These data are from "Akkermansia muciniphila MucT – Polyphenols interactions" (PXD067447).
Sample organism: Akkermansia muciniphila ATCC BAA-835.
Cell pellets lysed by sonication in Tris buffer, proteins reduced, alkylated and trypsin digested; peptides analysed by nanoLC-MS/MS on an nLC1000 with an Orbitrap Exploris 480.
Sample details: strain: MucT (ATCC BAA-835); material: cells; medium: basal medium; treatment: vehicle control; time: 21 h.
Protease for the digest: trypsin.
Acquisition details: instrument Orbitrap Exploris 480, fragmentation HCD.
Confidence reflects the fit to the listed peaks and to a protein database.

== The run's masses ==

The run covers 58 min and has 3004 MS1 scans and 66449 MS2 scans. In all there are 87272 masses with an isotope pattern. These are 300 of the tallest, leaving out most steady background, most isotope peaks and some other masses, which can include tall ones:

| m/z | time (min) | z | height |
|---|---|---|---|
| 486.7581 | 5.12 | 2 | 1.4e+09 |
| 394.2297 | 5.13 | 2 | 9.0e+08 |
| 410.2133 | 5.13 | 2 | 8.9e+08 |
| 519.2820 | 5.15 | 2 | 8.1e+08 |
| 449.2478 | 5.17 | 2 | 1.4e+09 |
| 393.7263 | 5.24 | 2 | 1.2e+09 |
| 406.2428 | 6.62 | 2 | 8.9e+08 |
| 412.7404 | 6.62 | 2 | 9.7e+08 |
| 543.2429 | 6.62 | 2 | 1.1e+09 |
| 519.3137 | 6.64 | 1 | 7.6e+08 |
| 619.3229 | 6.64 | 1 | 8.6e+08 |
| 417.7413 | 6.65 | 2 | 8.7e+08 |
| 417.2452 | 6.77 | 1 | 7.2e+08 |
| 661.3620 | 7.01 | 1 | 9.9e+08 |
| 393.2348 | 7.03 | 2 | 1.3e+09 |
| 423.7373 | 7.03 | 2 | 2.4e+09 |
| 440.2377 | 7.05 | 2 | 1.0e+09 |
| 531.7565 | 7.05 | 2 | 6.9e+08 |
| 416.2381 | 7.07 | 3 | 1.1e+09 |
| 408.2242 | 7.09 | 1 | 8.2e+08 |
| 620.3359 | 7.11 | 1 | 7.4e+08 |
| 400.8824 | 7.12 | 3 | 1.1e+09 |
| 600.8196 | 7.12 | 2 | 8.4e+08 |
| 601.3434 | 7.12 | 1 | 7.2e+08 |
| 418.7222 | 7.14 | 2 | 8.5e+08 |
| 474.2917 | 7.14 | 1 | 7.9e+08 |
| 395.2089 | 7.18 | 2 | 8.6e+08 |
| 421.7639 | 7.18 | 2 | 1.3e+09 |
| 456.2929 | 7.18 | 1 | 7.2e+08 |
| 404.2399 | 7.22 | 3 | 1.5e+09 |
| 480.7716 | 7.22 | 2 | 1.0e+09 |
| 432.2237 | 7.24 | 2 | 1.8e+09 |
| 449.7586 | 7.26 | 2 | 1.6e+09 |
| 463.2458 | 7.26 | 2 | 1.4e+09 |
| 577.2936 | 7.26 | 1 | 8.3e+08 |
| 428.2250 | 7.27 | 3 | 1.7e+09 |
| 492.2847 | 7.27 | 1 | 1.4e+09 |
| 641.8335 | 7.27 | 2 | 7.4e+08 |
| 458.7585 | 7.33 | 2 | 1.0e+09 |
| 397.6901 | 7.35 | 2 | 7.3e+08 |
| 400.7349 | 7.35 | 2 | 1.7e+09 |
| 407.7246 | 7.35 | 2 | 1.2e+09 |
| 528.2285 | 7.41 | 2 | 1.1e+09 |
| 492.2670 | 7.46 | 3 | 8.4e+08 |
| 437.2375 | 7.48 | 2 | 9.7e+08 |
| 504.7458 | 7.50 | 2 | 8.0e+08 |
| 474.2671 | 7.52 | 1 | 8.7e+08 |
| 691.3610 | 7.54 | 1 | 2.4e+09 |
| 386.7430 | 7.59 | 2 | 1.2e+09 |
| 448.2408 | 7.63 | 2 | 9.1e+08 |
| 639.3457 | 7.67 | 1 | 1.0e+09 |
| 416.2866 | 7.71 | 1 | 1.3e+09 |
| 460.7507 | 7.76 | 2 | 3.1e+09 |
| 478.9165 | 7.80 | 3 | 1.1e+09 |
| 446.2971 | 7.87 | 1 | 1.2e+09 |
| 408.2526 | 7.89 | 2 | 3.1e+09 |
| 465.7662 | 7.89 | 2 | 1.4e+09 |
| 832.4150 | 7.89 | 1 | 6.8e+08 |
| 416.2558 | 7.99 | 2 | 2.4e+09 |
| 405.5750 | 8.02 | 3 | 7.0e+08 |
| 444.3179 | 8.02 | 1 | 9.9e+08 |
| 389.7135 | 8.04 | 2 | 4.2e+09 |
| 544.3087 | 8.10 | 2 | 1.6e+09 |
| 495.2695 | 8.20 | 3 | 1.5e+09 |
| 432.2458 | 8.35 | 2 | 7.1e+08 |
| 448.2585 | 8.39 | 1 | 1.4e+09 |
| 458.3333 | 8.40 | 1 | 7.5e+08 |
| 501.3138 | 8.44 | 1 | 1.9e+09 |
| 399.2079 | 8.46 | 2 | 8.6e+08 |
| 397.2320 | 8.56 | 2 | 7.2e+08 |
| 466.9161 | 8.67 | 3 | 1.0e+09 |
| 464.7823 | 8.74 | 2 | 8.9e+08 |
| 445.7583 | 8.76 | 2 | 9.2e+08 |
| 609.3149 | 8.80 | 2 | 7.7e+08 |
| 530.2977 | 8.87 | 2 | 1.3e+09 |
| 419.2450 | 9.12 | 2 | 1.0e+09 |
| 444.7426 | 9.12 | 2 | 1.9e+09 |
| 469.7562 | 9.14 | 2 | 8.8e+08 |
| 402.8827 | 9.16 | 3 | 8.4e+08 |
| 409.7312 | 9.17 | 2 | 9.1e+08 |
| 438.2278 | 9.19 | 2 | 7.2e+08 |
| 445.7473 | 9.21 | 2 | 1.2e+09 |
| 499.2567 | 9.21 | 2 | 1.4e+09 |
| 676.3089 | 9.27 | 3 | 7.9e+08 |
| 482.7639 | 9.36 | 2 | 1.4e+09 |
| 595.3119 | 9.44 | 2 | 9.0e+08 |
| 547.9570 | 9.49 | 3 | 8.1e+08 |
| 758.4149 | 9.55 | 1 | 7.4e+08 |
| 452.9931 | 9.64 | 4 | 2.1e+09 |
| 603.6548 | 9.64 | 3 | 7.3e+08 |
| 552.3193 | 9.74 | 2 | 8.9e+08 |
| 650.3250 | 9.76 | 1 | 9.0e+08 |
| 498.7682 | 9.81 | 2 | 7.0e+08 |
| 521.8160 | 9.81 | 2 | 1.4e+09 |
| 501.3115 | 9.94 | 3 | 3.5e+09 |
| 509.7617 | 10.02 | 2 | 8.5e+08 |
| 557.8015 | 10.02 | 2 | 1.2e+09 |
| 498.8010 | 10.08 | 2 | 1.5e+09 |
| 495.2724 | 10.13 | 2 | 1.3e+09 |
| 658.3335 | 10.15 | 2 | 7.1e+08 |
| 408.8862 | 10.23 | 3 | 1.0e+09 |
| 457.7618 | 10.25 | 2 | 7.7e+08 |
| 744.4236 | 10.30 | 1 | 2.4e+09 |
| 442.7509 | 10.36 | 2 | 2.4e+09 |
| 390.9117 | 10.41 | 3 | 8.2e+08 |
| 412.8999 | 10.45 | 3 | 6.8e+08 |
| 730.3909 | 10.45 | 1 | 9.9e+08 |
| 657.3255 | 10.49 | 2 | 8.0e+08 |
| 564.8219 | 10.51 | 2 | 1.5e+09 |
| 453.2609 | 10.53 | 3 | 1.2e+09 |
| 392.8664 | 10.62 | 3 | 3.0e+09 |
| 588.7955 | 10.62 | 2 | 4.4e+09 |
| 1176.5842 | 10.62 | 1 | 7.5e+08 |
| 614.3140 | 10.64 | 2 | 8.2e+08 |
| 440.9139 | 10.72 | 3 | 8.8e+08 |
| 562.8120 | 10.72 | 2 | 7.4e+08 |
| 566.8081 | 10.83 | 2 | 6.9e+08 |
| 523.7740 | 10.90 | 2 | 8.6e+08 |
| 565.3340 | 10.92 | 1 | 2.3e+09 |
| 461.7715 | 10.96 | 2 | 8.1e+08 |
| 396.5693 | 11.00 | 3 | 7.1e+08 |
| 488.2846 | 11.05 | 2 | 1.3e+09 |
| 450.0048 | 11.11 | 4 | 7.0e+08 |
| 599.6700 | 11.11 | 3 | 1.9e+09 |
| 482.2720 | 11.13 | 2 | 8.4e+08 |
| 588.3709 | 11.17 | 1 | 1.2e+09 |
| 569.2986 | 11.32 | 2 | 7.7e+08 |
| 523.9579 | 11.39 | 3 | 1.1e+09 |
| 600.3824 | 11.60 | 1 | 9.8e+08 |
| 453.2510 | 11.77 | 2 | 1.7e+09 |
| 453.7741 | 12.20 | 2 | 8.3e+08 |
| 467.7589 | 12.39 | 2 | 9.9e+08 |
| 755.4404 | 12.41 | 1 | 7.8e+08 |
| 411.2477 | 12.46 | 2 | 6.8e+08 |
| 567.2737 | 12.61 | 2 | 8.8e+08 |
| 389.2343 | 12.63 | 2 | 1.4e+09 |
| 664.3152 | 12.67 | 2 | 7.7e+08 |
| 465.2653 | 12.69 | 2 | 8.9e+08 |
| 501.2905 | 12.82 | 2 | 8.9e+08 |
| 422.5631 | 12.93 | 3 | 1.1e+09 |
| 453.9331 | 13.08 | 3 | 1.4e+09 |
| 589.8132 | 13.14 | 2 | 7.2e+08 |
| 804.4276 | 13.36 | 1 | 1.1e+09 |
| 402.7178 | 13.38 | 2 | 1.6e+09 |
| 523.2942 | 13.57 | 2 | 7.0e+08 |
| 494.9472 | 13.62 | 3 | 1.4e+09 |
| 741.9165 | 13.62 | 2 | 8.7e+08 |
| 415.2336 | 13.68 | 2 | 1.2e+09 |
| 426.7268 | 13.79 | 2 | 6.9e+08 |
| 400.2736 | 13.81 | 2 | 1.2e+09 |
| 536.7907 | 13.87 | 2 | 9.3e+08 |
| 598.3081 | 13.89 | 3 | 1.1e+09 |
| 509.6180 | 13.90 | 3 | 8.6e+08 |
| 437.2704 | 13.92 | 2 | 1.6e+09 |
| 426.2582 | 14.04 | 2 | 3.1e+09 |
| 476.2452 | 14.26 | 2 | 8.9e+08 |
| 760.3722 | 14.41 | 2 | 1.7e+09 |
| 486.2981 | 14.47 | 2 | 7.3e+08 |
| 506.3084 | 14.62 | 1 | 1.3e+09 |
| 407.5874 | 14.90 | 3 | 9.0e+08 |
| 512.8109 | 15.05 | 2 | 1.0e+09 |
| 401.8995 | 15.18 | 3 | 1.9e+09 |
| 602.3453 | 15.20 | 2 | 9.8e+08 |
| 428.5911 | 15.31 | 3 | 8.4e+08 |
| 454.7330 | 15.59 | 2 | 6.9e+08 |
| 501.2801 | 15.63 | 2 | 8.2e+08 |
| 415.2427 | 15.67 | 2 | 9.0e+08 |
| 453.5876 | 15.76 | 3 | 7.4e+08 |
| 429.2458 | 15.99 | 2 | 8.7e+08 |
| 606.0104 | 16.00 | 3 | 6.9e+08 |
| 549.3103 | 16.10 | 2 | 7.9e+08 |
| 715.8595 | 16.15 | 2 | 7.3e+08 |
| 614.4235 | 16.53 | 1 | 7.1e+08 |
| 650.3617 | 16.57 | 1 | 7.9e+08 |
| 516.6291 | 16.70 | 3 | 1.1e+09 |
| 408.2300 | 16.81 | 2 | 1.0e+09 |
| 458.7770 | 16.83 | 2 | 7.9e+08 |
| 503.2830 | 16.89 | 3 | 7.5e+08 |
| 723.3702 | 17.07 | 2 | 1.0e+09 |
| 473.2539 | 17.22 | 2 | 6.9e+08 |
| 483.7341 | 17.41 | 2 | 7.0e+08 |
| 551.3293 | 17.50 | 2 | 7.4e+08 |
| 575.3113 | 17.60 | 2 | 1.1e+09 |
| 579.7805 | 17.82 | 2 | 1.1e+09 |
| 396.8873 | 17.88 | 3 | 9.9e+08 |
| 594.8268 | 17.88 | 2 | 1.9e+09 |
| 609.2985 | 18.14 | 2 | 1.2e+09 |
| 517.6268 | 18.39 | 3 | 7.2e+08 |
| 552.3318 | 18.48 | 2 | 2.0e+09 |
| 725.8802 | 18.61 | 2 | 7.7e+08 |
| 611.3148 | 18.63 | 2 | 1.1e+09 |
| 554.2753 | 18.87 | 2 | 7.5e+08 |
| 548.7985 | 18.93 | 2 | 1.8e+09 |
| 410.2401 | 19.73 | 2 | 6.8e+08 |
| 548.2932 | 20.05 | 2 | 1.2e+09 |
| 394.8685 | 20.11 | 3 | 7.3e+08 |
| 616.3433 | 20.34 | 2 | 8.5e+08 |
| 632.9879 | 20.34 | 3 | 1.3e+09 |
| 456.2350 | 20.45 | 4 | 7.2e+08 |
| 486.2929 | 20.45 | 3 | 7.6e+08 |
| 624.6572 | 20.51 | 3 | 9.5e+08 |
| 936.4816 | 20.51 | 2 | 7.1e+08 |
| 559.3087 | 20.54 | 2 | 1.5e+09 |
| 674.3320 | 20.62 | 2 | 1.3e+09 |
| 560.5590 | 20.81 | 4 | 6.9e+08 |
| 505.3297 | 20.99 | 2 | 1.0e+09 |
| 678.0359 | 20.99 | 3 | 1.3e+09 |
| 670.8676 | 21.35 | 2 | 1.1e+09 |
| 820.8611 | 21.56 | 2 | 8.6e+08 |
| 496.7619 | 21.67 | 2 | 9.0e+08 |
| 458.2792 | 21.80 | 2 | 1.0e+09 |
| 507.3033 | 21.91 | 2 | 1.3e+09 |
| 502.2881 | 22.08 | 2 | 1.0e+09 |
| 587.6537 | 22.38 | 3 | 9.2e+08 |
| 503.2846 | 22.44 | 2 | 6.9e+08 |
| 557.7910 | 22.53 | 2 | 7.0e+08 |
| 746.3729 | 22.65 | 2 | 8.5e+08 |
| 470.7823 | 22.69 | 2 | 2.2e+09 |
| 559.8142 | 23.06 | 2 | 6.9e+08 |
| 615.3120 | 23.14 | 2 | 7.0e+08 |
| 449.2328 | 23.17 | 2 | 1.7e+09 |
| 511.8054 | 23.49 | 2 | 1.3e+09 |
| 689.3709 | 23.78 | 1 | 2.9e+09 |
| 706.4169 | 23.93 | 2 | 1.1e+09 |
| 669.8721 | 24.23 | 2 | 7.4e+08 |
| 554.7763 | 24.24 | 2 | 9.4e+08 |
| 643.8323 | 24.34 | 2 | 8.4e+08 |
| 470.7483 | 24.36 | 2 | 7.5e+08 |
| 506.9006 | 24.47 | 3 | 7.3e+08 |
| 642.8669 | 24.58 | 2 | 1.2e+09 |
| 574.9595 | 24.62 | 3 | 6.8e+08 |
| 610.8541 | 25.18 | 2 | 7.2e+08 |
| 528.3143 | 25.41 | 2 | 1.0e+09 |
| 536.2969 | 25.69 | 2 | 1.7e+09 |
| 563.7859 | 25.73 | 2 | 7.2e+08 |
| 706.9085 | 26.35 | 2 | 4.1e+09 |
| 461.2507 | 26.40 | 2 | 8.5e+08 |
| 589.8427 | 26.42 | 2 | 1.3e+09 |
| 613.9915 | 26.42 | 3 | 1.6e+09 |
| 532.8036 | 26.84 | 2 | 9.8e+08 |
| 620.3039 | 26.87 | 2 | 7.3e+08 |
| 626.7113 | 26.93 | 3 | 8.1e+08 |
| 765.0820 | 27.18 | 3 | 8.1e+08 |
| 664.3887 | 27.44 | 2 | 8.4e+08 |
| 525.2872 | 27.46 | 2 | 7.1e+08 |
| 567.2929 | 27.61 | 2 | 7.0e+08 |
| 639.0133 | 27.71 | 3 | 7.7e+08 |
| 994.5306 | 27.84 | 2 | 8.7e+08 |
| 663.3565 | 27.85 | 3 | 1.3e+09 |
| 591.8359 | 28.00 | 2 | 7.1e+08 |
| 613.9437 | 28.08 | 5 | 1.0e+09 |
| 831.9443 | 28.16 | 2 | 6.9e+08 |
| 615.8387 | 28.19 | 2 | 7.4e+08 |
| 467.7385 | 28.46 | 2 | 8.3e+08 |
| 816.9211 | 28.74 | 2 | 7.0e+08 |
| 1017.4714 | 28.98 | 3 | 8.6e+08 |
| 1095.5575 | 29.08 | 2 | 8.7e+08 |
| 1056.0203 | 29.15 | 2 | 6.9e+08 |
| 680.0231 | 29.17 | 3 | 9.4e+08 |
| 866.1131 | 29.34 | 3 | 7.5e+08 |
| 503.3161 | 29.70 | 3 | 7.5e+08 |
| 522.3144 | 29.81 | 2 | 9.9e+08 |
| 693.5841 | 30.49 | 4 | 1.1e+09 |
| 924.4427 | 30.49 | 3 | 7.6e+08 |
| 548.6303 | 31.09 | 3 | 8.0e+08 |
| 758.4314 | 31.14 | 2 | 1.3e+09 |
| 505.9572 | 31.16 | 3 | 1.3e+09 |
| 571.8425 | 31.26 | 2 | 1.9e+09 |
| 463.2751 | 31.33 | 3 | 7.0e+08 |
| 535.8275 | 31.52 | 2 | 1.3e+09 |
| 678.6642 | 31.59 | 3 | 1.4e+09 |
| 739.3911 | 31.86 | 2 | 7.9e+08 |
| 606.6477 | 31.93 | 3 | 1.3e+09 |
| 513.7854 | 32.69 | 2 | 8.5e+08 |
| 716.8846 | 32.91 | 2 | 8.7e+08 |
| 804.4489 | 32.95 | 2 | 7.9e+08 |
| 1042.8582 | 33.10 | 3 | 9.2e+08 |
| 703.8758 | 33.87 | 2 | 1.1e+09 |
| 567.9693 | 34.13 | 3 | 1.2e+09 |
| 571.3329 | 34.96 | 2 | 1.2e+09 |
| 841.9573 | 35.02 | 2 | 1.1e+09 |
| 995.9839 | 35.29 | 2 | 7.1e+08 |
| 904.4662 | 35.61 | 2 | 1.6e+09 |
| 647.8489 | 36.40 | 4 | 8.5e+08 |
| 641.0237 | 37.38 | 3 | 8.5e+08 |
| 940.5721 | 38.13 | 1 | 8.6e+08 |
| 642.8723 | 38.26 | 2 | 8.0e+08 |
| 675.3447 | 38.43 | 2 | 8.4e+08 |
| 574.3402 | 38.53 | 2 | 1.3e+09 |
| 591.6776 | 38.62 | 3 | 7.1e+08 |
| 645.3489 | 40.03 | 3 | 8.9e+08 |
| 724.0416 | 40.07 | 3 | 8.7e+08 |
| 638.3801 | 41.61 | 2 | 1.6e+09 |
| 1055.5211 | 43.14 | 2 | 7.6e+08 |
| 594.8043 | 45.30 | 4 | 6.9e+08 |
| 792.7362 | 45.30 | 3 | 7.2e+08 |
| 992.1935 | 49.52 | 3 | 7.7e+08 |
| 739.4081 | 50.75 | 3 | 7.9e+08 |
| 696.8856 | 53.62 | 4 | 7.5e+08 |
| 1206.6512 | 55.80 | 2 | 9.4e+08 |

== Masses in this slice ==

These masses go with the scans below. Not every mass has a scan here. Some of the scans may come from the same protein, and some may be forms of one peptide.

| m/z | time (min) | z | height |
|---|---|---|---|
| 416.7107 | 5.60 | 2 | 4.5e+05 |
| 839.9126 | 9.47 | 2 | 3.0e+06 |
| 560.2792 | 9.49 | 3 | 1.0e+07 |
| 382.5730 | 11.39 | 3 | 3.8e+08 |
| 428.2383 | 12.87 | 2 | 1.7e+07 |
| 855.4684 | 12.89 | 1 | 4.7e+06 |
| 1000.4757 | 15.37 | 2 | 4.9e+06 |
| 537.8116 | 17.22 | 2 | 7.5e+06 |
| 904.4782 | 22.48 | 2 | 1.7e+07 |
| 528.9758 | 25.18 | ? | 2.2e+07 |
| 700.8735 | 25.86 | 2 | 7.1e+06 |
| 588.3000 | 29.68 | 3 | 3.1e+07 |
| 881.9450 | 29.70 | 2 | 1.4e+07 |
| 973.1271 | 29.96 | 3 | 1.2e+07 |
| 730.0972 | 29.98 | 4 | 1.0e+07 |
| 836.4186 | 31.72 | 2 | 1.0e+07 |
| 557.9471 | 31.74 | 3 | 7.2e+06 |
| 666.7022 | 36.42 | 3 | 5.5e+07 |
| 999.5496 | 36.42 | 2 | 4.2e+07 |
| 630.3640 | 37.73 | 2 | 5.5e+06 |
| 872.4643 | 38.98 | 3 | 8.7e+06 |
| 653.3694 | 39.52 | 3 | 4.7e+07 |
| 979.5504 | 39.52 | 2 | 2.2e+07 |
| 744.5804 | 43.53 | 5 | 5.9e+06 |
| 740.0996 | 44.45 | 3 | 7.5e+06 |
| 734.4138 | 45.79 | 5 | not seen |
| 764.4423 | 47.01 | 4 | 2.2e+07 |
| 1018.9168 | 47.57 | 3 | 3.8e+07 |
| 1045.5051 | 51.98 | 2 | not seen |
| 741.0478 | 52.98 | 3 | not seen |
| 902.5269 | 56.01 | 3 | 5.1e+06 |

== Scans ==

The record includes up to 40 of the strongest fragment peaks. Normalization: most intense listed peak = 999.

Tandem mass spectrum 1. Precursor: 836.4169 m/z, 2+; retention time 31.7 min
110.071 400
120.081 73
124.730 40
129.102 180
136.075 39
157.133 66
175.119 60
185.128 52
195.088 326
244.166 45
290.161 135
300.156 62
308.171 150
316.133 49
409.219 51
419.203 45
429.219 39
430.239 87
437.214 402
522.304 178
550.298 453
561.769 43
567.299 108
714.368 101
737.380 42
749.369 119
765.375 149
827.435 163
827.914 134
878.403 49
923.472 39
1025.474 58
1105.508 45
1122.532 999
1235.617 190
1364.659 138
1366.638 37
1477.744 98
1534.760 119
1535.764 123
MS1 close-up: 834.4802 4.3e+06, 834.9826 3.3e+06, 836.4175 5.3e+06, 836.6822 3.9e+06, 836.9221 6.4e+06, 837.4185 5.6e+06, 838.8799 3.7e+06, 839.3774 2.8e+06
Matched peaks:
mz,ion
175.119,y1
749.369,y7
878.403,y8
1025.474,y9
1122.532,y10
561.769,y10(2+)
1235.617,y11
1364.659,y12
1477.744,y13
1534.760,y14
195.088,b2
308.171,b3
437.214,b4
550.298,b5
1105.508,y10-17
290.161,b3-18
419.203,b4-18
409.219,a4
522.304,a5
300.156,internal GLE
110.071,immonium H
120.081,immonium F
1535.764,y14 M+1
Top hit: HGLELPFEGNAQGFR 99%
From: Deoxyguanosinetriphosphate triphosphohydrolase (Amuc_1847, B2UN51)

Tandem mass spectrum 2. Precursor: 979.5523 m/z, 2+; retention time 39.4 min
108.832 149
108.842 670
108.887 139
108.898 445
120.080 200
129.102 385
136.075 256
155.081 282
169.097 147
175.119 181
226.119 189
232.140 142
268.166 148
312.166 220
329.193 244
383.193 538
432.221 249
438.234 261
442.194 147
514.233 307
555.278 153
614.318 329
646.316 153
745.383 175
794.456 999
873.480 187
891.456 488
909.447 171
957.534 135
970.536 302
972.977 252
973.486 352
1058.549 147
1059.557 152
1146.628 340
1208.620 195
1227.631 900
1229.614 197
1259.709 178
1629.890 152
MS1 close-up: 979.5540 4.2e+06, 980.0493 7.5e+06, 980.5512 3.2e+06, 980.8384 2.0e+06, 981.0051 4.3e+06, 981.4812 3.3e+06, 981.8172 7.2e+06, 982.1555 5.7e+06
Matched peaks:
mz,ion
175.119,y1
232.140,y2
329.193,y3
1146.628,y10
1259.709,y11
794.456,y14(2+)
1629.890,b15
312.166,y3-17
970.536,p-18(2+)
268.166,internal IPG
136.075,immonium Y
Top hit: AIADATRLPIMLYSIPGR 90%
From: 4-hydroxy-tetrahydrodipicolinate synthase (dapA, B2UMF2)

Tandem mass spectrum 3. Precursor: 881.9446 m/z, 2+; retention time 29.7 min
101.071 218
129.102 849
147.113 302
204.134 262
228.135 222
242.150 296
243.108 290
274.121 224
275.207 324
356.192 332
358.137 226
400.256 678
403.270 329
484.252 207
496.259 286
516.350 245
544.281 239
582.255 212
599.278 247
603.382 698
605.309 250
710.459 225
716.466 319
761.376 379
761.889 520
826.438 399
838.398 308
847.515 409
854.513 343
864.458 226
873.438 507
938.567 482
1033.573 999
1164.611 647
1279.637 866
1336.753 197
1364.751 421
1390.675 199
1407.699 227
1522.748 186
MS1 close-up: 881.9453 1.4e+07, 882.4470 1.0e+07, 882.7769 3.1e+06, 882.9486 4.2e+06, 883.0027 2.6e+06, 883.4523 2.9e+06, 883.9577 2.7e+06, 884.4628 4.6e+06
Matched peaks:
mz,ion
147.113,y1
275.207,y2
403.270,y3
516.350,y4
603.382,y5
716.466,y6
847.515,y7
1033.573,y9
1164.611,y10
1279.637,y11
1407.699,y12
761.376,y13(2+)
242.150,b3
356.192,b4
484.252,b5
599.278,b6
129.102,y1-18
1390.675,y12-17
582.255,b6-17
101.071,a2
873.438,p-17(2+)
228.135,internal LN
243.108,internal NQ
358.137,internal NQD
Top hit: AGLNQDMGEMLSLQKK 99%
From: 4-hydroxy-tetrahydrodipicolinate synthase (dapA, B2UMF2)

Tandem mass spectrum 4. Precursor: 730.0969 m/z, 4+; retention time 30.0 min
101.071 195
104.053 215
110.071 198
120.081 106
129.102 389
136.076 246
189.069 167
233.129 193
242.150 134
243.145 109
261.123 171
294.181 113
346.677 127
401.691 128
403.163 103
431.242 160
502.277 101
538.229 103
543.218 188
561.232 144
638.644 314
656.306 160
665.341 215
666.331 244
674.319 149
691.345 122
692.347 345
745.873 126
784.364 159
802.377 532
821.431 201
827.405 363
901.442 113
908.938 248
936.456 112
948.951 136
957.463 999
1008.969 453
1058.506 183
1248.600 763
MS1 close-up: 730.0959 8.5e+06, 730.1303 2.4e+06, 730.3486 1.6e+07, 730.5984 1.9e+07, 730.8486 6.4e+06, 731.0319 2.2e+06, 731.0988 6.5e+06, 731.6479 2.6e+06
Matched peaks:
mz,ion
294.181,y2
431.242,y3
502.277,y4
665.341,y5
821.431,y7
936.456,y8
1248.600,y11
745.873,y13(2+)
827.405,y14(2+)
908.938,y15(2+)
957.463,y16(2+)
638.644,y16(3+)
1008.969,y17(2+)
1058.506,y18(2+)
189.069,b2
403.163,b4
561.232,b6
674.319,b7
802.377,b8
901.442,b9
129.102,y1-18
948.951,y16-17(2+)
543.218,b6-18
656.306,b7-18
784.364,b8-18
233.129,internal PY-28
242.150,internal LQ
243.145,internal NK
261.123,internal PY
538.229,internal PYYN
101.071,immonium Q
104.053,immonium M
110.071,immonium H
120.081,immonium F
136.076,immonium Y
Top hit: MGVDGTLQVCPYYNKPSQDGVYAHFK 99%
From: 4-hydroxy-tetrahydrodipicolinate synthase (dapA, B2UMF2)

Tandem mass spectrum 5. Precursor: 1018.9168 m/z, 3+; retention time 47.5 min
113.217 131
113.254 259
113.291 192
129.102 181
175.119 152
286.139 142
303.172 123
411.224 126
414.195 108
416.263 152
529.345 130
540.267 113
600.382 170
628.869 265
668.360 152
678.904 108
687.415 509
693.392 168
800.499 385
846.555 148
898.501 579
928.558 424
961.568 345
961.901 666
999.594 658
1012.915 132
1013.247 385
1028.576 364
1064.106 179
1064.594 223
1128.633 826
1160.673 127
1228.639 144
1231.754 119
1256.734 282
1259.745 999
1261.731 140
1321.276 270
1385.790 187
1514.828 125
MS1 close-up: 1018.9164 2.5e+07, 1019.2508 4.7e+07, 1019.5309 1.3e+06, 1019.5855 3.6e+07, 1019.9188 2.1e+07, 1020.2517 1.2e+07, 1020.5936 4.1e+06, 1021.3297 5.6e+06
Matched peaks:
mz,ion
175.119,y1
416.263,y3
529.345,y4
600.382,y5
687.415,y6
800.499,y7
928.558,y8
999.594,y9
1128.633,y10
1256.734,y11
628.869,y11(2+)
693.392,y12(2+)
1514.828,y13
898.501,y16(2+)
1321.276,y24(2+)
961.568,y26(3+)
286.139,b3
414.195,b4
1160.673,b11
1259.745,b12
678.904,b13(2+)
1028.576,b19(2+)
1231.754,a12
1012.915,p-18(3+)
1013.247,p-17(3+)
411.224,internal PLAE
540.267,internal PLAEE
668.360,internal PLAEEK
961.901,y26(3+) M+1
Top hit: GDIQPGIRLPLVPLAEEKEAQLSALLQR 99%
From: 4-hydroxy-tetrahydrodipicolinate synthase (dapA, B2UMF2)

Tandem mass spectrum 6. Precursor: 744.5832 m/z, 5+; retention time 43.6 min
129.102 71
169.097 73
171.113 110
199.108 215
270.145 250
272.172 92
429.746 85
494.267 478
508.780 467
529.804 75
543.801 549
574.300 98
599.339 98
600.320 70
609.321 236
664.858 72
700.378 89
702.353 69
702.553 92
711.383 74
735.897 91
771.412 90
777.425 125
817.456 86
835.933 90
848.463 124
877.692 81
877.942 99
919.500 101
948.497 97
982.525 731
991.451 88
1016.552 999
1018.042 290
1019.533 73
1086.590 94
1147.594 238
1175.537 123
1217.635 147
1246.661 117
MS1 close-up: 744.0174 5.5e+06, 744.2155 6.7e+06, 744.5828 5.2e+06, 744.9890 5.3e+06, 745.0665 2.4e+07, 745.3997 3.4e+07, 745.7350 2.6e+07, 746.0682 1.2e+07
Matched peaks:
mz,ion
272.172,y2
599.339,y11(2+)
664.858,y12(2+)
700.378,y13(2+)
735.897,y14(2+)
771.412,y15(2+)
835.933,y16(2+)
600.320,y17(3+)
Top hit: IVHVSMEDKELIDYFTKEAAAMGGNTVVIREPR 90%
From: Uncharacterized protein (Amuc_0284, B2UMS0)
Probable second peptide in the scan: TPAPVAALHEVMPAAFNELVR (3+, m/z 745.07): b2 199.108, b3 270.145, y6 777.425, y7 848.463, y8 919.500, y9 1016.552, b11 1086.590, y10 1147.594, b12 1217.635, y11 1246.661

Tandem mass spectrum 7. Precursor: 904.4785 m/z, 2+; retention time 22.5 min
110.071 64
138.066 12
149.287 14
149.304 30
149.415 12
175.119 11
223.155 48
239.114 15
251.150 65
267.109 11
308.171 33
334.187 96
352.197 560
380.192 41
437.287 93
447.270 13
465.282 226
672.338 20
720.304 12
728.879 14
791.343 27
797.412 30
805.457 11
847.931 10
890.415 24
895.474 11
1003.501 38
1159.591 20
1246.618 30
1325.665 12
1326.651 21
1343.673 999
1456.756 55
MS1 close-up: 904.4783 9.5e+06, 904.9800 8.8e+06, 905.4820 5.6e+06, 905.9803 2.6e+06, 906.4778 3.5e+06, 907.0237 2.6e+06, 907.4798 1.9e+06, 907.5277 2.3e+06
Matched peaks:
mz,ion
175.119,y1
1343.673,y13
672.338,y13(2+)
1456.756,y14
728.879,y14(2+)
797.412,y15(2+)
847.931,y16(2+)
352.197,b3
465.282,b4
1325.665,y13-18
1326.651,y13-17
334.187,b3-18
447.270,b4-18
437.287,a4
895.474,p-18(2+)
223.155,internal HL-28
239.114,internal TH
251.150,internal HL
308.171,internal VAH
110.071,immonium H
Top hit: LTHLSEVAHIGSSLGMR 75% / another sequence or form 25%

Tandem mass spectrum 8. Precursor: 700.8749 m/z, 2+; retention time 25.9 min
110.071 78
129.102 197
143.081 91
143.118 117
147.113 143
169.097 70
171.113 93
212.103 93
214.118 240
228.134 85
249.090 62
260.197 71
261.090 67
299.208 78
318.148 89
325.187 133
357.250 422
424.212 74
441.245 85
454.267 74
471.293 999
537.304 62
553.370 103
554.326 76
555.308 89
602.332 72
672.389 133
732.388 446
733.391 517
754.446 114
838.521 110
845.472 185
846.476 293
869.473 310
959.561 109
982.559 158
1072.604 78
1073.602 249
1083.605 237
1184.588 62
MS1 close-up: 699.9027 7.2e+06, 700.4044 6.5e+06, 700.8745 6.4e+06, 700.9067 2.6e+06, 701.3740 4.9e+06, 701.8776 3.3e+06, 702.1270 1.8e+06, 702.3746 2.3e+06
Matched peaks:
mz,ion
147.113,y1
260.197,y2
357.250,y3
553.370,y5
754.446,y7
869.473,y8
982.559,y9
1083.605,y10
171.113,b2
318.148,b3
129.102,y1-18
143.118,a2
Top hit: GLM[+15.9949]TLDSNPVPIK 99%
From: 4-hydroxy-tetrahydrodipicolinate synthase (dapA, B2UMF2)

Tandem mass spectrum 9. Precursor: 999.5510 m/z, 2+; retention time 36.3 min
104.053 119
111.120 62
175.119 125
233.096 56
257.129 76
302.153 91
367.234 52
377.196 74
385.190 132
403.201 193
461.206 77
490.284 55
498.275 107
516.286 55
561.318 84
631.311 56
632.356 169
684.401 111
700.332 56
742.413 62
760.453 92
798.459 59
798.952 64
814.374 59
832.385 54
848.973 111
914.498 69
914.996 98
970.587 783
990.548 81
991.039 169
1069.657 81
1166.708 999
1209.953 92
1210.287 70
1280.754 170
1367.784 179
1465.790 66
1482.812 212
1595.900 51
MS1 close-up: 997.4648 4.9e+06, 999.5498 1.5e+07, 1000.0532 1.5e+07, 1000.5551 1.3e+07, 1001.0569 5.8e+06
Matched peaks:
mz,ion
175.119,y1
377.196,y3
490.284,y4
561.318,y5
632.356,y6
760.453,y7
970.587,y9
1069.657,y10
1166.708,y11
1280.754,y12
1367.784,y13
684.401,y13(2+)
1482.812,y14
1595.900,y15
798.459,y15(2+)
848.973,y16(2+)
914.498,y17(2+)
302.153,b3
403.201,b4
516.286,b5
631.311,b6
832.385,b8
1465.790,y14-17
385.190,b4-18
498.275,b5-18
700.332,b7-18
814.374,b8-18
990.548,p-18(2+)
991.039,p-17(2+)
233.096,internal MT
461.206,internal MTLD
104.053,immonium M
914.996,y17(2+) M+1
Top hit: GLMTLDSNPVPIKAALAMR 99%
From: 4-hydroxy-tetrahydrodipicolinate synthase (dapA, B2UMF2)

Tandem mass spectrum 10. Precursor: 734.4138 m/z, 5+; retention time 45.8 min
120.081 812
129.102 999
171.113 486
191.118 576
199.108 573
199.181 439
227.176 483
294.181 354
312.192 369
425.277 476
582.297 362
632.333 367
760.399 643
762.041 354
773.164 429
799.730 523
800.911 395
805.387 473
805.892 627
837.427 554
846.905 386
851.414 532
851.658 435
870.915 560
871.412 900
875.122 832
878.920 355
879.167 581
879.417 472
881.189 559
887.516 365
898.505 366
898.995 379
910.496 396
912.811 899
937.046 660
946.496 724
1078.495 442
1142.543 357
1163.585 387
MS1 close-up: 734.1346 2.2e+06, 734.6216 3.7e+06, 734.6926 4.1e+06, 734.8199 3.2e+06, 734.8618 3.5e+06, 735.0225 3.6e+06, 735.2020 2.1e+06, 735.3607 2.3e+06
Matched peaks:
mz,ion
898.505,y16(2+)
881.189,y24(3+)
887.516,b17(2+)
937.046,b18(2+)
1163.585,b12-18
582.297,b12-18(2+)
Top hit: AALAMRGDIQPGIRLPLVPLAEEKEAQLSALLQR 60% / another sequence or form 40%
From: 4-hydroxy-tetrahydrodipicolinate synthase (dapA, B2UMF2), if the peptide is right

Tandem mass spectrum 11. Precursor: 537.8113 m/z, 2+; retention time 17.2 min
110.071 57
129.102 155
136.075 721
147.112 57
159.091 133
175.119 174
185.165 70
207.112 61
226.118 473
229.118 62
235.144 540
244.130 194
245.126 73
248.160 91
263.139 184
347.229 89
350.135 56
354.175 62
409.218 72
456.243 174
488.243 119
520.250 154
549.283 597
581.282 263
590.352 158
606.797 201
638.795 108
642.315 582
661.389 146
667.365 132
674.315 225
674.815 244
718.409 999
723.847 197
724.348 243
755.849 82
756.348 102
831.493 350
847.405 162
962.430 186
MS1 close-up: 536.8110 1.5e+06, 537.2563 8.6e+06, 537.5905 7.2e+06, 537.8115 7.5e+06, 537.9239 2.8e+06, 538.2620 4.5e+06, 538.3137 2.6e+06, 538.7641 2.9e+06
Matched peaks:
mz,ion
147.112,y1
248.160,y2
347.229,y3
590.352,y6
661.389,y7
718.409,y8
831.493,y9
244.130,b3
129.102,y1-18
226.118,b3-18
Top hit: GSVIGAGSVVTK 99%
From: Nodulation protein L (Amuc_0739, B2UQ40)

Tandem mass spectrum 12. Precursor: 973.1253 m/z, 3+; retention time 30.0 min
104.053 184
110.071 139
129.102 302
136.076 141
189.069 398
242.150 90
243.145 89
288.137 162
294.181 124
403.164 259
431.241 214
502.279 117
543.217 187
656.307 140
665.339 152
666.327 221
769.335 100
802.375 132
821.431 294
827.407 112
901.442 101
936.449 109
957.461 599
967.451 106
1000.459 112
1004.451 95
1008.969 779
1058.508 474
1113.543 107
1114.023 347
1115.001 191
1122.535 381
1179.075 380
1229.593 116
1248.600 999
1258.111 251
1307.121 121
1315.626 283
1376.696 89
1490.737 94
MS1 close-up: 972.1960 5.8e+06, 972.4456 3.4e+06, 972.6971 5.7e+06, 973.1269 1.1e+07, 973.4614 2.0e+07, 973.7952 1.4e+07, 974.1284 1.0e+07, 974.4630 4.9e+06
Same neutral mass as scan 4, at another charge and at about the same time. The peaks in common include scan 4's y5, y7, y8, y11, y14(2+), y16(2+), y17(2+) and y18(2+).
Matched peaks:
mz,ion
294.181,y2
431.241,y3
502.279,y4
665.339,y5
821.431,y7
936.449,y8
1248.600,y11
1376.696,y12
1490.737,y13
827.407,y14(2+)
957.461,y16(2+)
1008.969,y17(2+)
1058.508,y18(2+)
1122.535,y19(2+)
1179.075,y20(2+)
1229.593,y21(2+)
1258.111,y22(2+)
1315.626,y23(2+)
189.069,b2
288.137,b3
403.164,b4
802.375,b8
901.442,b9
1004.451,b10
129.102,y1-18
1000.459,y17-17(2+)
1113.543,y19-18(2+)
1114.023,y19-17(2+)
1307.121,y23-17(2+)
543.217,b6-18
656.307,b7-18
967.451,p-17(3+)
242.150,internal LQ
243.145,internal NK
666.327,internal PYYNK
104.053,immonium M
110.071,immonium H
136.076,immonium Y
Top hit: MGVDGTLQVCPYYNKPSQDGVYAHFK 99%
From: 4-hydroxy-tetrahydrodipicolinate synthase (dapA, B2UMF2)

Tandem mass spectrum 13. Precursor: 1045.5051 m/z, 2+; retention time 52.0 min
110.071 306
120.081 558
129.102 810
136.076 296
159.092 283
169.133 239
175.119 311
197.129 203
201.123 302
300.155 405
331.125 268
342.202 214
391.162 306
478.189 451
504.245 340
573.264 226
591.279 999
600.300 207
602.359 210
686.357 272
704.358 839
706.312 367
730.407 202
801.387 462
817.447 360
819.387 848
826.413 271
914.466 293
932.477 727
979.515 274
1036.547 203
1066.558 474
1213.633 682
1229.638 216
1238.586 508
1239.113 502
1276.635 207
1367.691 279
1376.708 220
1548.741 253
Matched peaks:
mz,ion
175.119,y1
979.515,y9
1066.558,y10
1213.633,y11
1376.708,y12
1548.741,y14
300.155,b3
342.202,internal LLD
120.081,immonium F
136.076,immonium Y
Top hit: IADIEDGYFSGLLDFASTR 90%
From: Deoxyguanosinetriphosphate triphosphohydrolase (Amuc_1847, B2UN51)

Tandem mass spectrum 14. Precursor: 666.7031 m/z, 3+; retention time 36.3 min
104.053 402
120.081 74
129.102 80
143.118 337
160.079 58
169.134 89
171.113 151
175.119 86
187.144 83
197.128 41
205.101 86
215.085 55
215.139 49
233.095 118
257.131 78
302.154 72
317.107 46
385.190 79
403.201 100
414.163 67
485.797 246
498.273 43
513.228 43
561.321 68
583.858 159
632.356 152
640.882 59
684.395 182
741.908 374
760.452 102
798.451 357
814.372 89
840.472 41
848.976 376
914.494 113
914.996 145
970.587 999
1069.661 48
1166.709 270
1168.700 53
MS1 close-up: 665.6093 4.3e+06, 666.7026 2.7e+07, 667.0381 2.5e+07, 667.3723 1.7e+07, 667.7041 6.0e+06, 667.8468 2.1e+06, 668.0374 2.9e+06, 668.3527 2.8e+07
Same neutral mass as scan 9, in a different charge state and at about the same time. Recurring here: that scan's y7, y9, y10, y11, y13(2+), y15(2+), y16(2+) and y17(2+).
Matched peaks:
mz,ion
175.119,y1
561.321,y5
632.356,y6
760.452,y7
970.587,y9
485.797,y9(2+)
1069.661,y10
1166.709,y11
583.858,y11(2+)
640.882,y12(2+)
684.395,y13(2+)
741.908,y14(2+)
798.451,y15(2+)
848.976,y16(2+)
914.494,y17(2+)
171.113,b2
302.154,b3
403.201,b4
385.190,b4-18
498.273,b5-18
814.372,b8-18
143.118,a2
169.134,internal PV-28
187.144,internal TL-28
197.128,internal PV
205.101,internal MT-28
215.085,internal MT-18
215.139,internal TL
233.095,internal MT
317.107,internal DSN
414.163,internal DSNP
104.053,immonium M
914.996,y17(2+) M+1
Top hit: GLMTLDSNPVPIKAALAMR 99%
From: 4-hydroxy-tetrahydrodipicolinate synthase (dapA, B2UMF2)

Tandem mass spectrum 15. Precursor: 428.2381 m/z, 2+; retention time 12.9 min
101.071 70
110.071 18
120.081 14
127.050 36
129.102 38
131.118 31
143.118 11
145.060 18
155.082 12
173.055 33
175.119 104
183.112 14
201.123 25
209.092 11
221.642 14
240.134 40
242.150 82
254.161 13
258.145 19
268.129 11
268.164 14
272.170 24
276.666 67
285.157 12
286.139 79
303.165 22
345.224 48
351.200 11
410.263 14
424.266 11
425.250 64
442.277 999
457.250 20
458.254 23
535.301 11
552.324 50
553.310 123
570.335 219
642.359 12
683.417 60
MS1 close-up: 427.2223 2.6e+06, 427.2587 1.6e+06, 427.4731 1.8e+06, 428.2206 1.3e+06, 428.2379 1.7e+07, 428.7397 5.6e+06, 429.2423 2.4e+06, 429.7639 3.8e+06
Compared with scan 5, the neutral mass is about 2199.27 Da lighter. Recurring here: scan 5's b3 and y1. Moved by the same mass, divided by the ion's charge: scan 5's y24(2+) to 221.642 (y4(2+) here).
Matched peaks:
mz,ion
175.119,y1
345.224,y3
442.277,y4
221.642,y4(2+)
570.335,y5
683.417,y6
173.055,b2
286.139,b3
424.266,y4-18
425.250,y4-17
553.310,y5-17
268.129,b3-18
145.060,a2
258.145,a3
155.082,internal PG
242.150,internal IQ
268.164,internal PGI
101.071,immonium Q
Top hit: GDIQPGIR 99%
From: 4-hydroxy-tetrahydrodipicolinate synthase (dapA, B2UMF2)

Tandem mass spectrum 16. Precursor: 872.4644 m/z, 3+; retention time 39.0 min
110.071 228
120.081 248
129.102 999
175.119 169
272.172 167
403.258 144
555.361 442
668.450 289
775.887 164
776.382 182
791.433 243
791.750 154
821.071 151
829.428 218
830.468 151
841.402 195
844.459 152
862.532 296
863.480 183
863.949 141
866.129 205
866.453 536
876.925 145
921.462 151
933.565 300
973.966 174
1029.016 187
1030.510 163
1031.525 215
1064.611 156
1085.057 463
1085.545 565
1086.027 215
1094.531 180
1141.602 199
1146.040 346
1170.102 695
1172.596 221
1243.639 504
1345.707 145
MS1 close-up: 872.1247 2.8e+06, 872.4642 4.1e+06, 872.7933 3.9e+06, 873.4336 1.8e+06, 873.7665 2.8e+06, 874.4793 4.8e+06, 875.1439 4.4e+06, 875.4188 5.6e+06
Matched peaks:
mz,ion
175.119,y1
272.172,y2
555.361,y5
668.450,y6
403.258,y7(2+)
862.532,y8
933.565,y9
1064.611,y10
863.480,y16(2+)
1085.057,y20(2+)
1141.602,y21(2+)
1170.102,y22(2+)
1243.639,y23(2+)
829.428,y23(3+)
775.887,b14(2+)
841.402,b15(2+)
876.925,b16(2+)
973.966,b18(2+)
1030.510,b19(2+)
866.129,p-18(3+)
866.453,p-17(3+)
110.071,immonium H
120.081,immonium F
776.382,b14(2+) M+1
Top hit: KFGIGEQEREAASFMAGHLGLIPR via the M+1 peak 99%
From: Deoxyguanosinetriphosphate triphosphohydrolase (Amuc_1847, B2UN51)

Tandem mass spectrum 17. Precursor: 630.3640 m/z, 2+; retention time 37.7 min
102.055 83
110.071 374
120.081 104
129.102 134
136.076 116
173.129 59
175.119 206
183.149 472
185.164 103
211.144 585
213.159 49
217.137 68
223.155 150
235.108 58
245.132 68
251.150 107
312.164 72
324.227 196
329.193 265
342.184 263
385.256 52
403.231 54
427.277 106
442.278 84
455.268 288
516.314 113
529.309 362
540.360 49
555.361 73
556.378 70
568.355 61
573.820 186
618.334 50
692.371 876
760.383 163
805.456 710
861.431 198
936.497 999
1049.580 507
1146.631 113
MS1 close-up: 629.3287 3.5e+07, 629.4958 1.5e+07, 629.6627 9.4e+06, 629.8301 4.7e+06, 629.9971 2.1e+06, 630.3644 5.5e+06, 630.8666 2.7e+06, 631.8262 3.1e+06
Relative to scan 2, the neutral mass is about 698.38 Da lighter. Recurring here: scan 2's y1, y3 and y10.
Matched peaks:
mz,ion
175.119,y1
329.193,y3
442.278,y4
529.309,y5
692.371,y6
805.456,y7
403.231,y7(2+)
936.497,y8
1049.580,y9
1146.631,y10
573.820,y10(2+)
211.144,b2
324.227,b3
455.268,b4
568.355,b5
312.164,y3-17
183.149,a2
427.277,a4
540.360,a5
217.137,internal IM-28
245.132,internal IM
342.184,internal PIM
618.334,internal PIMLY
136.076,immonium Y
Top hit: LPIMLYSIPGR 99%
From: 4-hydroxy-tetrahydrodipicolinate synthase (dapA, B2UMF2)

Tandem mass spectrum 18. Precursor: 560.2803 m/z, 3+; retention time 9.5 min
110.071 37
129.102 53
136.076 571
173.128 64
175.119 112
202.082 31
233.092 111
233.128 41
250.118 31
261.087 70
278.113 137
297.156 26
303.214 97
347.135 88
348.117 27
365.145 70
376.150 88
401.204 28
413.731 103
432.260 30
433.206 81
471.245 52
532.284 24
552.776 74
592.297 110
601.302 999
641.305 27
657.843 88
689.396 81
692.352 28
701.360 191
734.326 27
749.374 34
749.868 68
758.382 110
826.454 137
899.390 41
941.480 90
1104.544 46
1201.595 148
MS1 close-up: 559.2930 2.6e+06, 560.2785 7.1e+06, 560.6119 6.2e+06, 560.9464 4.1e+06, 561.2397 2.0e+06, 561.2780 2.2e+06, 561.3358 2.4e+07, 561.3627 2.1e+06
Matched peaks:
mz,ion
175.119,y1
303.214,y2
432.260,y3
689.396,y5
826.454,y6
413.731,y6(2+)
941.480,y7
471.245,y7(2+)
1104.544,y8
552.776,y8(2+)
1201.595,y9
601.302,y9(2+)
657.843,y10(2+)
701.360,y11(2+)
758.382,y12(2+)
278.113,b2
365.145,b3
592.297,y9-18(2+)
692.352,y11-18(2+)
749.374,y12-18(2+)
749.868,y12-17(2+)
261.087,b2-17
347.135,b3-18
348.117,b3-17
250.118,a2
202.082,internal NS
376.150,internal PYD
641.305,internal PYDHK
110.071,immonium H
136.076,immonium Y
Top hit: YNSLPYDHKEEKR 99%
From: Nodulation protein L (Amuc_0739, B2UQ40)

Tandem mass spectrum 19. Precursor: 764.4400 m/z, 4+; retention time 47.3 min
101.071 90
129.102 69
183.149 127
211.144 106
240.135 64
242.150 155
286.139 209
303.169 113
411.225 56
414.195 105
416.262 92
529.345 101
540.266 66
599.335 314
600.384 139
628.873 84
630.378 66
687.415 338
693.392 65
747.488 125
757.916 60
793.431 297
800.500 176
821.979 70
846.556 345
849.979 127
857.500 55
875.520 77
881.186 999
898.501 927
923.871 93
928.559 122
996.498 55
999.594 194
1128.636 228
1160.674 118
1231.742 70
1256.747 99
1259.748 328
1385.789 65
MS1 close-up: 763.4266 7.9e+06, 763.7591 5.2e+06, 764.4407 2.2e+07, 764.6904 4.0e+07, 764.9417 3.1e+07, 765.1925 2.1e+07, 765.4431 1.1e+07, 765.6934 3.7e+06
The same neutral mass as scan 5, in a different charge state and at about the same time. Shared peaks include that scan's y6, y7, y8, y9, y10, y11(2+), y12(2+) and y16(2+).
Matched peaks:
mz,ion
416.262,y3
529.345,y4
600.384,y5
687.415,y6
800.500,y7
928.559,y8
999.594,y9
1128.636,y10
628.873,y11(2+)
1385.789,y12
693.392,y12(2+)
757.916,y13(2+)
793.431,y14(2+)
849.979,y15(2+)
898.501,y16(2+)
599.335,y16(3+)
881.186,y24(3+)
923.871,y25(3+)
286.139,b3
414.195,b4
1160.674,b11
1259.748,b12
630.378,b12(2+)
183.149,internal LP-28
211.144,internal LP
242.150,internal IQ
411.225,internal PLAE
540.266,internal PLAEE
101.071,immonium Q
Top hit: GDIQPGIRLPLVPLAEEKEAQLSALLQR 99%
From: 4-hydroxy-tetrahydrodipicolinate synthase (dapA, B2UMF2)

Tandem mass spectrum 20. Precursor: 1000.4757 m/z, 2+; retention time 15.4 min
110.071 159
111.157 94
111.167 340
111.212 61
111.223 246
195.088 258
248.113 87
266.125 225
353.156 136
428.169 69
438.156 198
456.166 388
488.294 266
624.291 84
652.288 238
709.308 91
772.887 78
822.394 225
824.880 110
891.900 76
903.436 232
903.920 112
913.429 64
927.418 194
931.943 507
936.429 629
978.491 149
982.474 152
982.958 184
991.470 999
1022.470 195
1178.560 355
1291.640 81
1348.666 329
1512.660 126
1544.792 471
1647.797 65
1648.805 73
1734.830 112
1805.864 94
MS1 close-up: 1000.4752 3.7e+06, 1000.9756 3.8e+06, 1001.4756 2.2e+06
Matched peaks:
mz,ion
931.943,y16(2+)
936.429,b8
913.429,b16(2+)
991.470,p-18(2+)
110.071,immonium H
Top hit: HEEELLQGSMDQSLIDR 60% / another sequence or form 40%
From: a variant or close relative of Deoxyguanosinetriphosphate triphosphohydrolase (Amuc_1847, B2UN51), if the peptide is right

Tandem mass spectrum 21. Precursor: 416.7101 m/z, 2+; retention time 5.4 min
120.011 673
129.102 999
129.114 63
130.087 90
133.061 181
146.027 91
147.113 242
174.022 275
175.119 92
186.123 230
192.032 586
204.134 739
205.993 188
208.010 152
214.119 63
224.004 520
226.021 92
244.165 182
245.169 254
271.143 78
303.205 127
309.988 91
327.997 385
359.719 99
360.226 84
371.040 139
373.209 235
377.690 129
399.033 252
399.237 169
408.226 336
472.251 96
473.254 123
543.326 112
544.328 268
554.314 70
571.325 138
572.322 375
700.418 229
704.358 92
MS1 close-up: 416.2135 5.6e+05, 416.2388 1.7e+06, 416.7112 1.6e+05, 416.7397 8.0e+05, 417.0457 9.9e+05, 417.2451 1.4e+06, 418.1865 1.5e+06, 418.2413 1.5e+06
Matched peaks: none
Top hit: none found

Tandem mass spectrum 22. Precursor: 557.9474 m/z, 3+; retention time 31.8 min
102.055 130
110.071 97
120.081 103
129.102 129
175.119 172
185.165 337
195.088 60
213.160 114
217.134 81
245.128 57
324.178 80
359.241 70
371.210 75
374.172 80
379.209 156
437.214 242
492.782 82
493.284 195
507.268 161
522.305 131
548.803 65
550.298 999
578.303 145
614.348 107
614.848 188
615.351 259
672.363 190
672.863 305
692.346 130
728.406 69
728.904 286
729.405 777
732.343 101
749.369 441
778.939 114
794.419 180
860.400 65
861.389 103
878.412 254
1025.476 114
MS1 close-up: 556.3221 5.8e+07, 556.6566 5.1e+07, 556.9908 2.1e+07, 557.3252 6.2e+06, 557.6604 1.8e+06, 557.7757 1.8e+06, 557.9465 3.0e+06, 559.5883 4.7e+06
The same neutral mass as scan 1, in a different charge state and at about the same time. The peaks in common include that scan's b2, b4, b5, y1, y7, y8 and y9.
Matched peaks:
mz,ion
175.119,y1
379.209,y3
507.268,y4
578.303,y5
692.346,y6
749.369,y7
878.412,y8
1025.476,y9
195.088,b2
437.214,b4
550.298,b5
324.178,b6(2+)
794.419,b7
732.343,y7-17
860.400,y8-18
861.389,y8-17
522.305,a5
217.134,internal PF-28
245.128,internal PF
374.172,internal PFE
102.055,immonium E
110.071,immonium H
120.081,immonium F
Top hit: HGLELPFEGNAQGFR 99%
From: Deoxyguanosinetriphosphate triphosphohydrolase (Amuc_1847, B2UN51)

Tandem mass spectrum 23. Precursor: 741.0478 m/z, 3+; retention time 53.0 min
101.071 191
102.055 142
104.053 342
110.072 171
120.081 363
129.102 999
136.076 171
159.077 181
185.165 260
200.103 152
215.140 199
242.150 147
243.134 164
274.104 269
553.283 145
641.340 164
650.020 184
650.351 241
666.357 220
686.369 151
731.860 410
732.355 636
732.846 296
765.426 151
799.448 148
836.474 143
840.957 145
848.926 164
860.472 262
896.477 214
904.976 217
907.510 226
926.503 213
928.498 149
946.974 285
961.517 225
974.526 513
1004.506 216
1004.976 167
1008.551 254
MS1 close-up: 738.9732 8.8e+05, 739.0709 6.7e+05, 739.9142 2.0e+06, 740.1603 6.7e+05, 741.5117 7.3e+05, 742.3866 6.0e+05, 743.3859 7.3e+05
Matched peaks:
mz,ion
553.283,y5
666.357,y6
765.426,y7
836.474,y8
907.510,y9
1008.551,y10
860.472,y17(2+)
974.526,y19(2+)
650.020,y19(3+)
159.077,b2
274.104,b3
129.102,y1-18
242.150,internal AAV
102.055,immonium E
104.053,immonium M
120.081,immonium F
650.351,y19(3+) M+1
Top hit: TGDPMEGNGLKLTAAVLGAFMK 90%
From: Deoxyguanosinetriphosphate triphosphohydrolase (Amuc_1847, B2UN51)

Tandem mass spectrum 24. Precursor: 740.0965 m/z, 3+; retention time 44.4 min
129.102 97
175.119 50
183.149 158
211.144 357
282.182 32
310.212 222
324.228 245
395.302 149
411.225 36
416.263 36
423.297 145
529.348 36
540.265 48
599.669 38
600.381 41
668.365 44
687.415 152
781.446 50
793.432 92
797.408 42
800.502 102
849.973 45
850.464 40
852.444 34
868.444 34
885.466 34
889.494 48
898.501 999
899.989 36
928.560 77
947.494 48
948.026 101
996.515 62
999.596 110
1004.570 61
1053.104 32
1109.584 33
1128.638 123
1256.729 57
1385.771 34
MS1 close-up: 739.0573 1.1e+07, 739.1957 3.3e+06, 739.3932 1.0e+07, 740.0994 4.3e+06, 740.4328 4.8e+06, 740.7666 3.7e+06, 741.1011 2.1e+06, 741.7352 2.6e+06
Compared with scan 5, the neutral mass is about 836.46 Da lighter. Shared peaks include scan 5's y5, y6, y7, y8, y9, y10, y11 and y16(2+).
Matched peaks:
mz,ion
175.119,y1
416.263,y3
529.348,y4
600.381,y5
687.415,y6
800.502,y7
928.560,y8
999.596,y9
1128.638,y10
1256.729,y11
1385.771,y12
793.432,y14(2+)
849.973,y15(2+)
898.501,y16(2+)
948.026,y17(2+)
1004.570,y18(2+)
1053.104,y19(2+)
211.144,b2
324.228,b3
423.297,b4
889.494,y16-18(2+)
183.149,a2
395.302,a4
282.182,internal PLA
310.212,internal PLV
411.225,internal PLAE
540.265,internal PLAEE
668.365,internal PLAEEK
Top hit: LPLVPLAEEKEAQLSALLQR 99%
From: 4-hydroxy-tetrahydrodipicolinate synthase (dapA, B2UMF2)

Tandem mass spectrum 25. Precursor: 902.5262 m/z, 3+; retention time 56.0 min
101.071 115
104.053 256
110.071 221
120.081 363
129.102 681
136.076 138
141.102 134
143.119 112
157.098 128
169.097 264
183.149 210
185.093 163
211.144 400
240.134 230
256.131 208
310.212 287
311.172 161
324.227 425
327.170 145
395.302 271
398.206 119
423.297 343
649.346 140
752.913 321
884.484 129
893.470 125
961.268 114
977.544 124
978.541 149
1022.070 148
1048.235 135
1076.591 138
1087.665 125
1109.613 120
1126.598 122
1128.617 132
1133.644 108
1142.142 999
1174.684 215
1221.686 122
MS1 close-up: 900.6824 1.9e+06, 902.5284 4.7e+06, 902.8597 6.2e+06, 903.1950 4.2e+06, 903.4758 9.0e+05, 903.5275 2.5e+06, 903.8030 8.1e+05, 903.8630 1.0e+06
Relative to scan 24, the neutral mass is about 487.29 Da heavier. The peaks in common include scan 24's b2, b3 and b4. Moved by the same mass, divided by the ion's charge: that scan's y5 to 1087.665 (y9 here), y6 to 1174.684 (y10 here), y16(2+) to 1142.142 (y20(2+) here).
Matched peaks:
mz,ion
1087.665,y9
1174.684,y10
1142.142,y20(2+)
211.144,b2
324.227,b3
423.297,b4
183.149,a2
395.302,a4
310.212,internal PLV
101.071,immonium Q
120.081,immonium F
Top hit: LPLVPLAEEKEAQLSALLQRFNIL 60% / another sequence or form 40%
From: 4-hydroxy-tetrahydrodipicolinate synthase (dapA, B2UMF2), if the peptide is right

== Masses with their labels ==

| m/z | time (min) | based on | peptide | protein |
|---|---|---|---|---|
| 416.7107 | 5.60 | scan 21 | unknown | - |
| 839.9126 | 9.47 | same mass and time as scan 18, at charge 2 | YNSLPYDHKEEKR | Nodulation protein L (B2UQ40) |
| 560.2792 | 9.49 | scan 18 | YNSLPYDHKEEKR | Nodulation protein L (B2UQ40) |
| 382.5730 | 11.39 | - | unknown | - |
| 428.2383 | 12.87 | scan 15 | GDIQPGIR | dapA |
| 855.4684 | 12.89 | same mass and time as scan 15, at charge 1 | GDIQPGIR | dapA |
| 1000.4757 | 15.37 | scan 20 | HEEELLQGSMDQSLIDR (uncertain) | a variant or close relative of Deoxyguanosinetriphosphate triphosphohydrolase (B2UN51), if the peptide is right |
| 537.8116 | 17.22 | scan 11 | GSVIGAGSVVTK | Nodulation protein L (B2UQ40) |
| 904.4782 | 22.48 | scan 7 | LTHLSEVAHIGSSLGMR (uncertain) | - |
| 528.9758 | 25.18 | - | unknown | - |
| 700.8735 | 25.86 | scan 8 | GLM[+15.9949]TLDSNPVPIK | dapA |
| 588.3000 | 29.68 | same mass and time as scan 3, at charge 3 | AGLNQDMGEMLSLQKK | dapA |
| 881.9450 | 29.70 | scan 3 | AGLNQDMGEMLSLQKK | dapA |
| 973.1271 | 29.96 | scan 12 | MGVDGTLQVCPYYNKPSQDGVYAHFK | dapA |
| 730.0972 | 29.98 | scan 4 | MGVDGTLQVCPYYNKPSQDGVYAHFK | dapA |
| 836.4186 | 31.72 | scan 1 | HGLELPFEGNAQGFR | Deoxyguanosinetriphosphate triphosphohydrolase (B2UN51) |
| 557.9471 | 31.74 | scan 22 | HGLELPFEGNAQGFR | Deoxyguanosinetriphosphate triphosphohydrolase (B2UN51) |
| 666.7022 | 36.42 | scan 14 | GLMTLDSNPVPIKAALAMR | dapA |
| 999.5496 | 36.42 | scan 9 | GLMTLDSNPVPIKAALAMR | dapA |
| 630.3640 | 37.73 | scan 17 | LPIMLYSIPGR | dapA |
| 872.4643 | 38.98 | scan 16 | KFGIGEQEREAASFMAGHLGLIPR via the M+1 peak | Deoxyguanosinetriphosphate triphosphohydrolase (B2UN51) |
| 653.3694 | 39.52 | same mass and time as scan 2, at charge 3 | AIADATRLPIMLYSIPGR | dapA |
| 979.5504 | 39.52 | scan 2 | AIADATRLPIMLYSIPGR | dapA |
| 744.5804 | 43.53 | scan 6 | IVHVSMEDKELIDYFTKEAAAMGGNTVVIREPR | Uncharacterized protein (B2UMS0) |
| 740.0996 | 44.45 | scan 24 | LPLVPLAEEKEAQLSALLQR | dapA |
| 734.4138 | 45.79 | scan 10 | AALAMRGDIQPGIRLPLVPLAEEKEAQLSALLQR (uncertain) | dapA, if the peptide is right |
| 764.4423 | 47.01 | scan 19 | GDIQPGIRLPLVPLAEEKEAQLSALLQR | dapA |
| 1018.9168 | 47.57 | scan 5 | GDIQPGIRLPLVPLAEEKEAQLSALLQR | dapA |
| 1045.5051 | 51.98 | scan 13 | IADIEDGYFSGLLDFASTR | Deoxyguanosinetriphosphate triphosphohydrolase (B2UN51) |
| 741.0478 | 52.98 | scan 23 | TGDPMEGNGLKLTAAVLGAFMK | Deoxyguanosinetriphosphate triphosphohydrolase (B2UN51) |
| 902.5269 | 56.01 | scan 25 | LPLVPLAEEKEAQLSALLQRFNIL (uncertain) | dapA, if the peptide is right |

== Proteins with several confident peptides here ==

- Scans 1, 13, 16, 22 and 23: 4 peptides of Deoxyguanosinetriphosphate triphosphohydrolase (Amuc_1847, B2UN51). These scans cover residues 134-148, 153-174, 200-223 and 252-270 of its 439 residues. Scan 20 may belong here too.
- Scans 2, 3, 4, 5, 8, 9, 12, 14, 15, 17, 19 and 24: 9 peptides of 4-hydroxy-tetrahydrodipicolinate synthase (dapA, B2UMF2). These scans cover residues 95-138, 221-236 and 243-289 of its 293 residues. Scans 10 and 25 may belong here too.
- Scans 11 and 18: 2 peptides of Nodulation protein L (Amuc_0739, B2UQ40). These scans cover residues 34-46 and 164-175 of its 200 residues.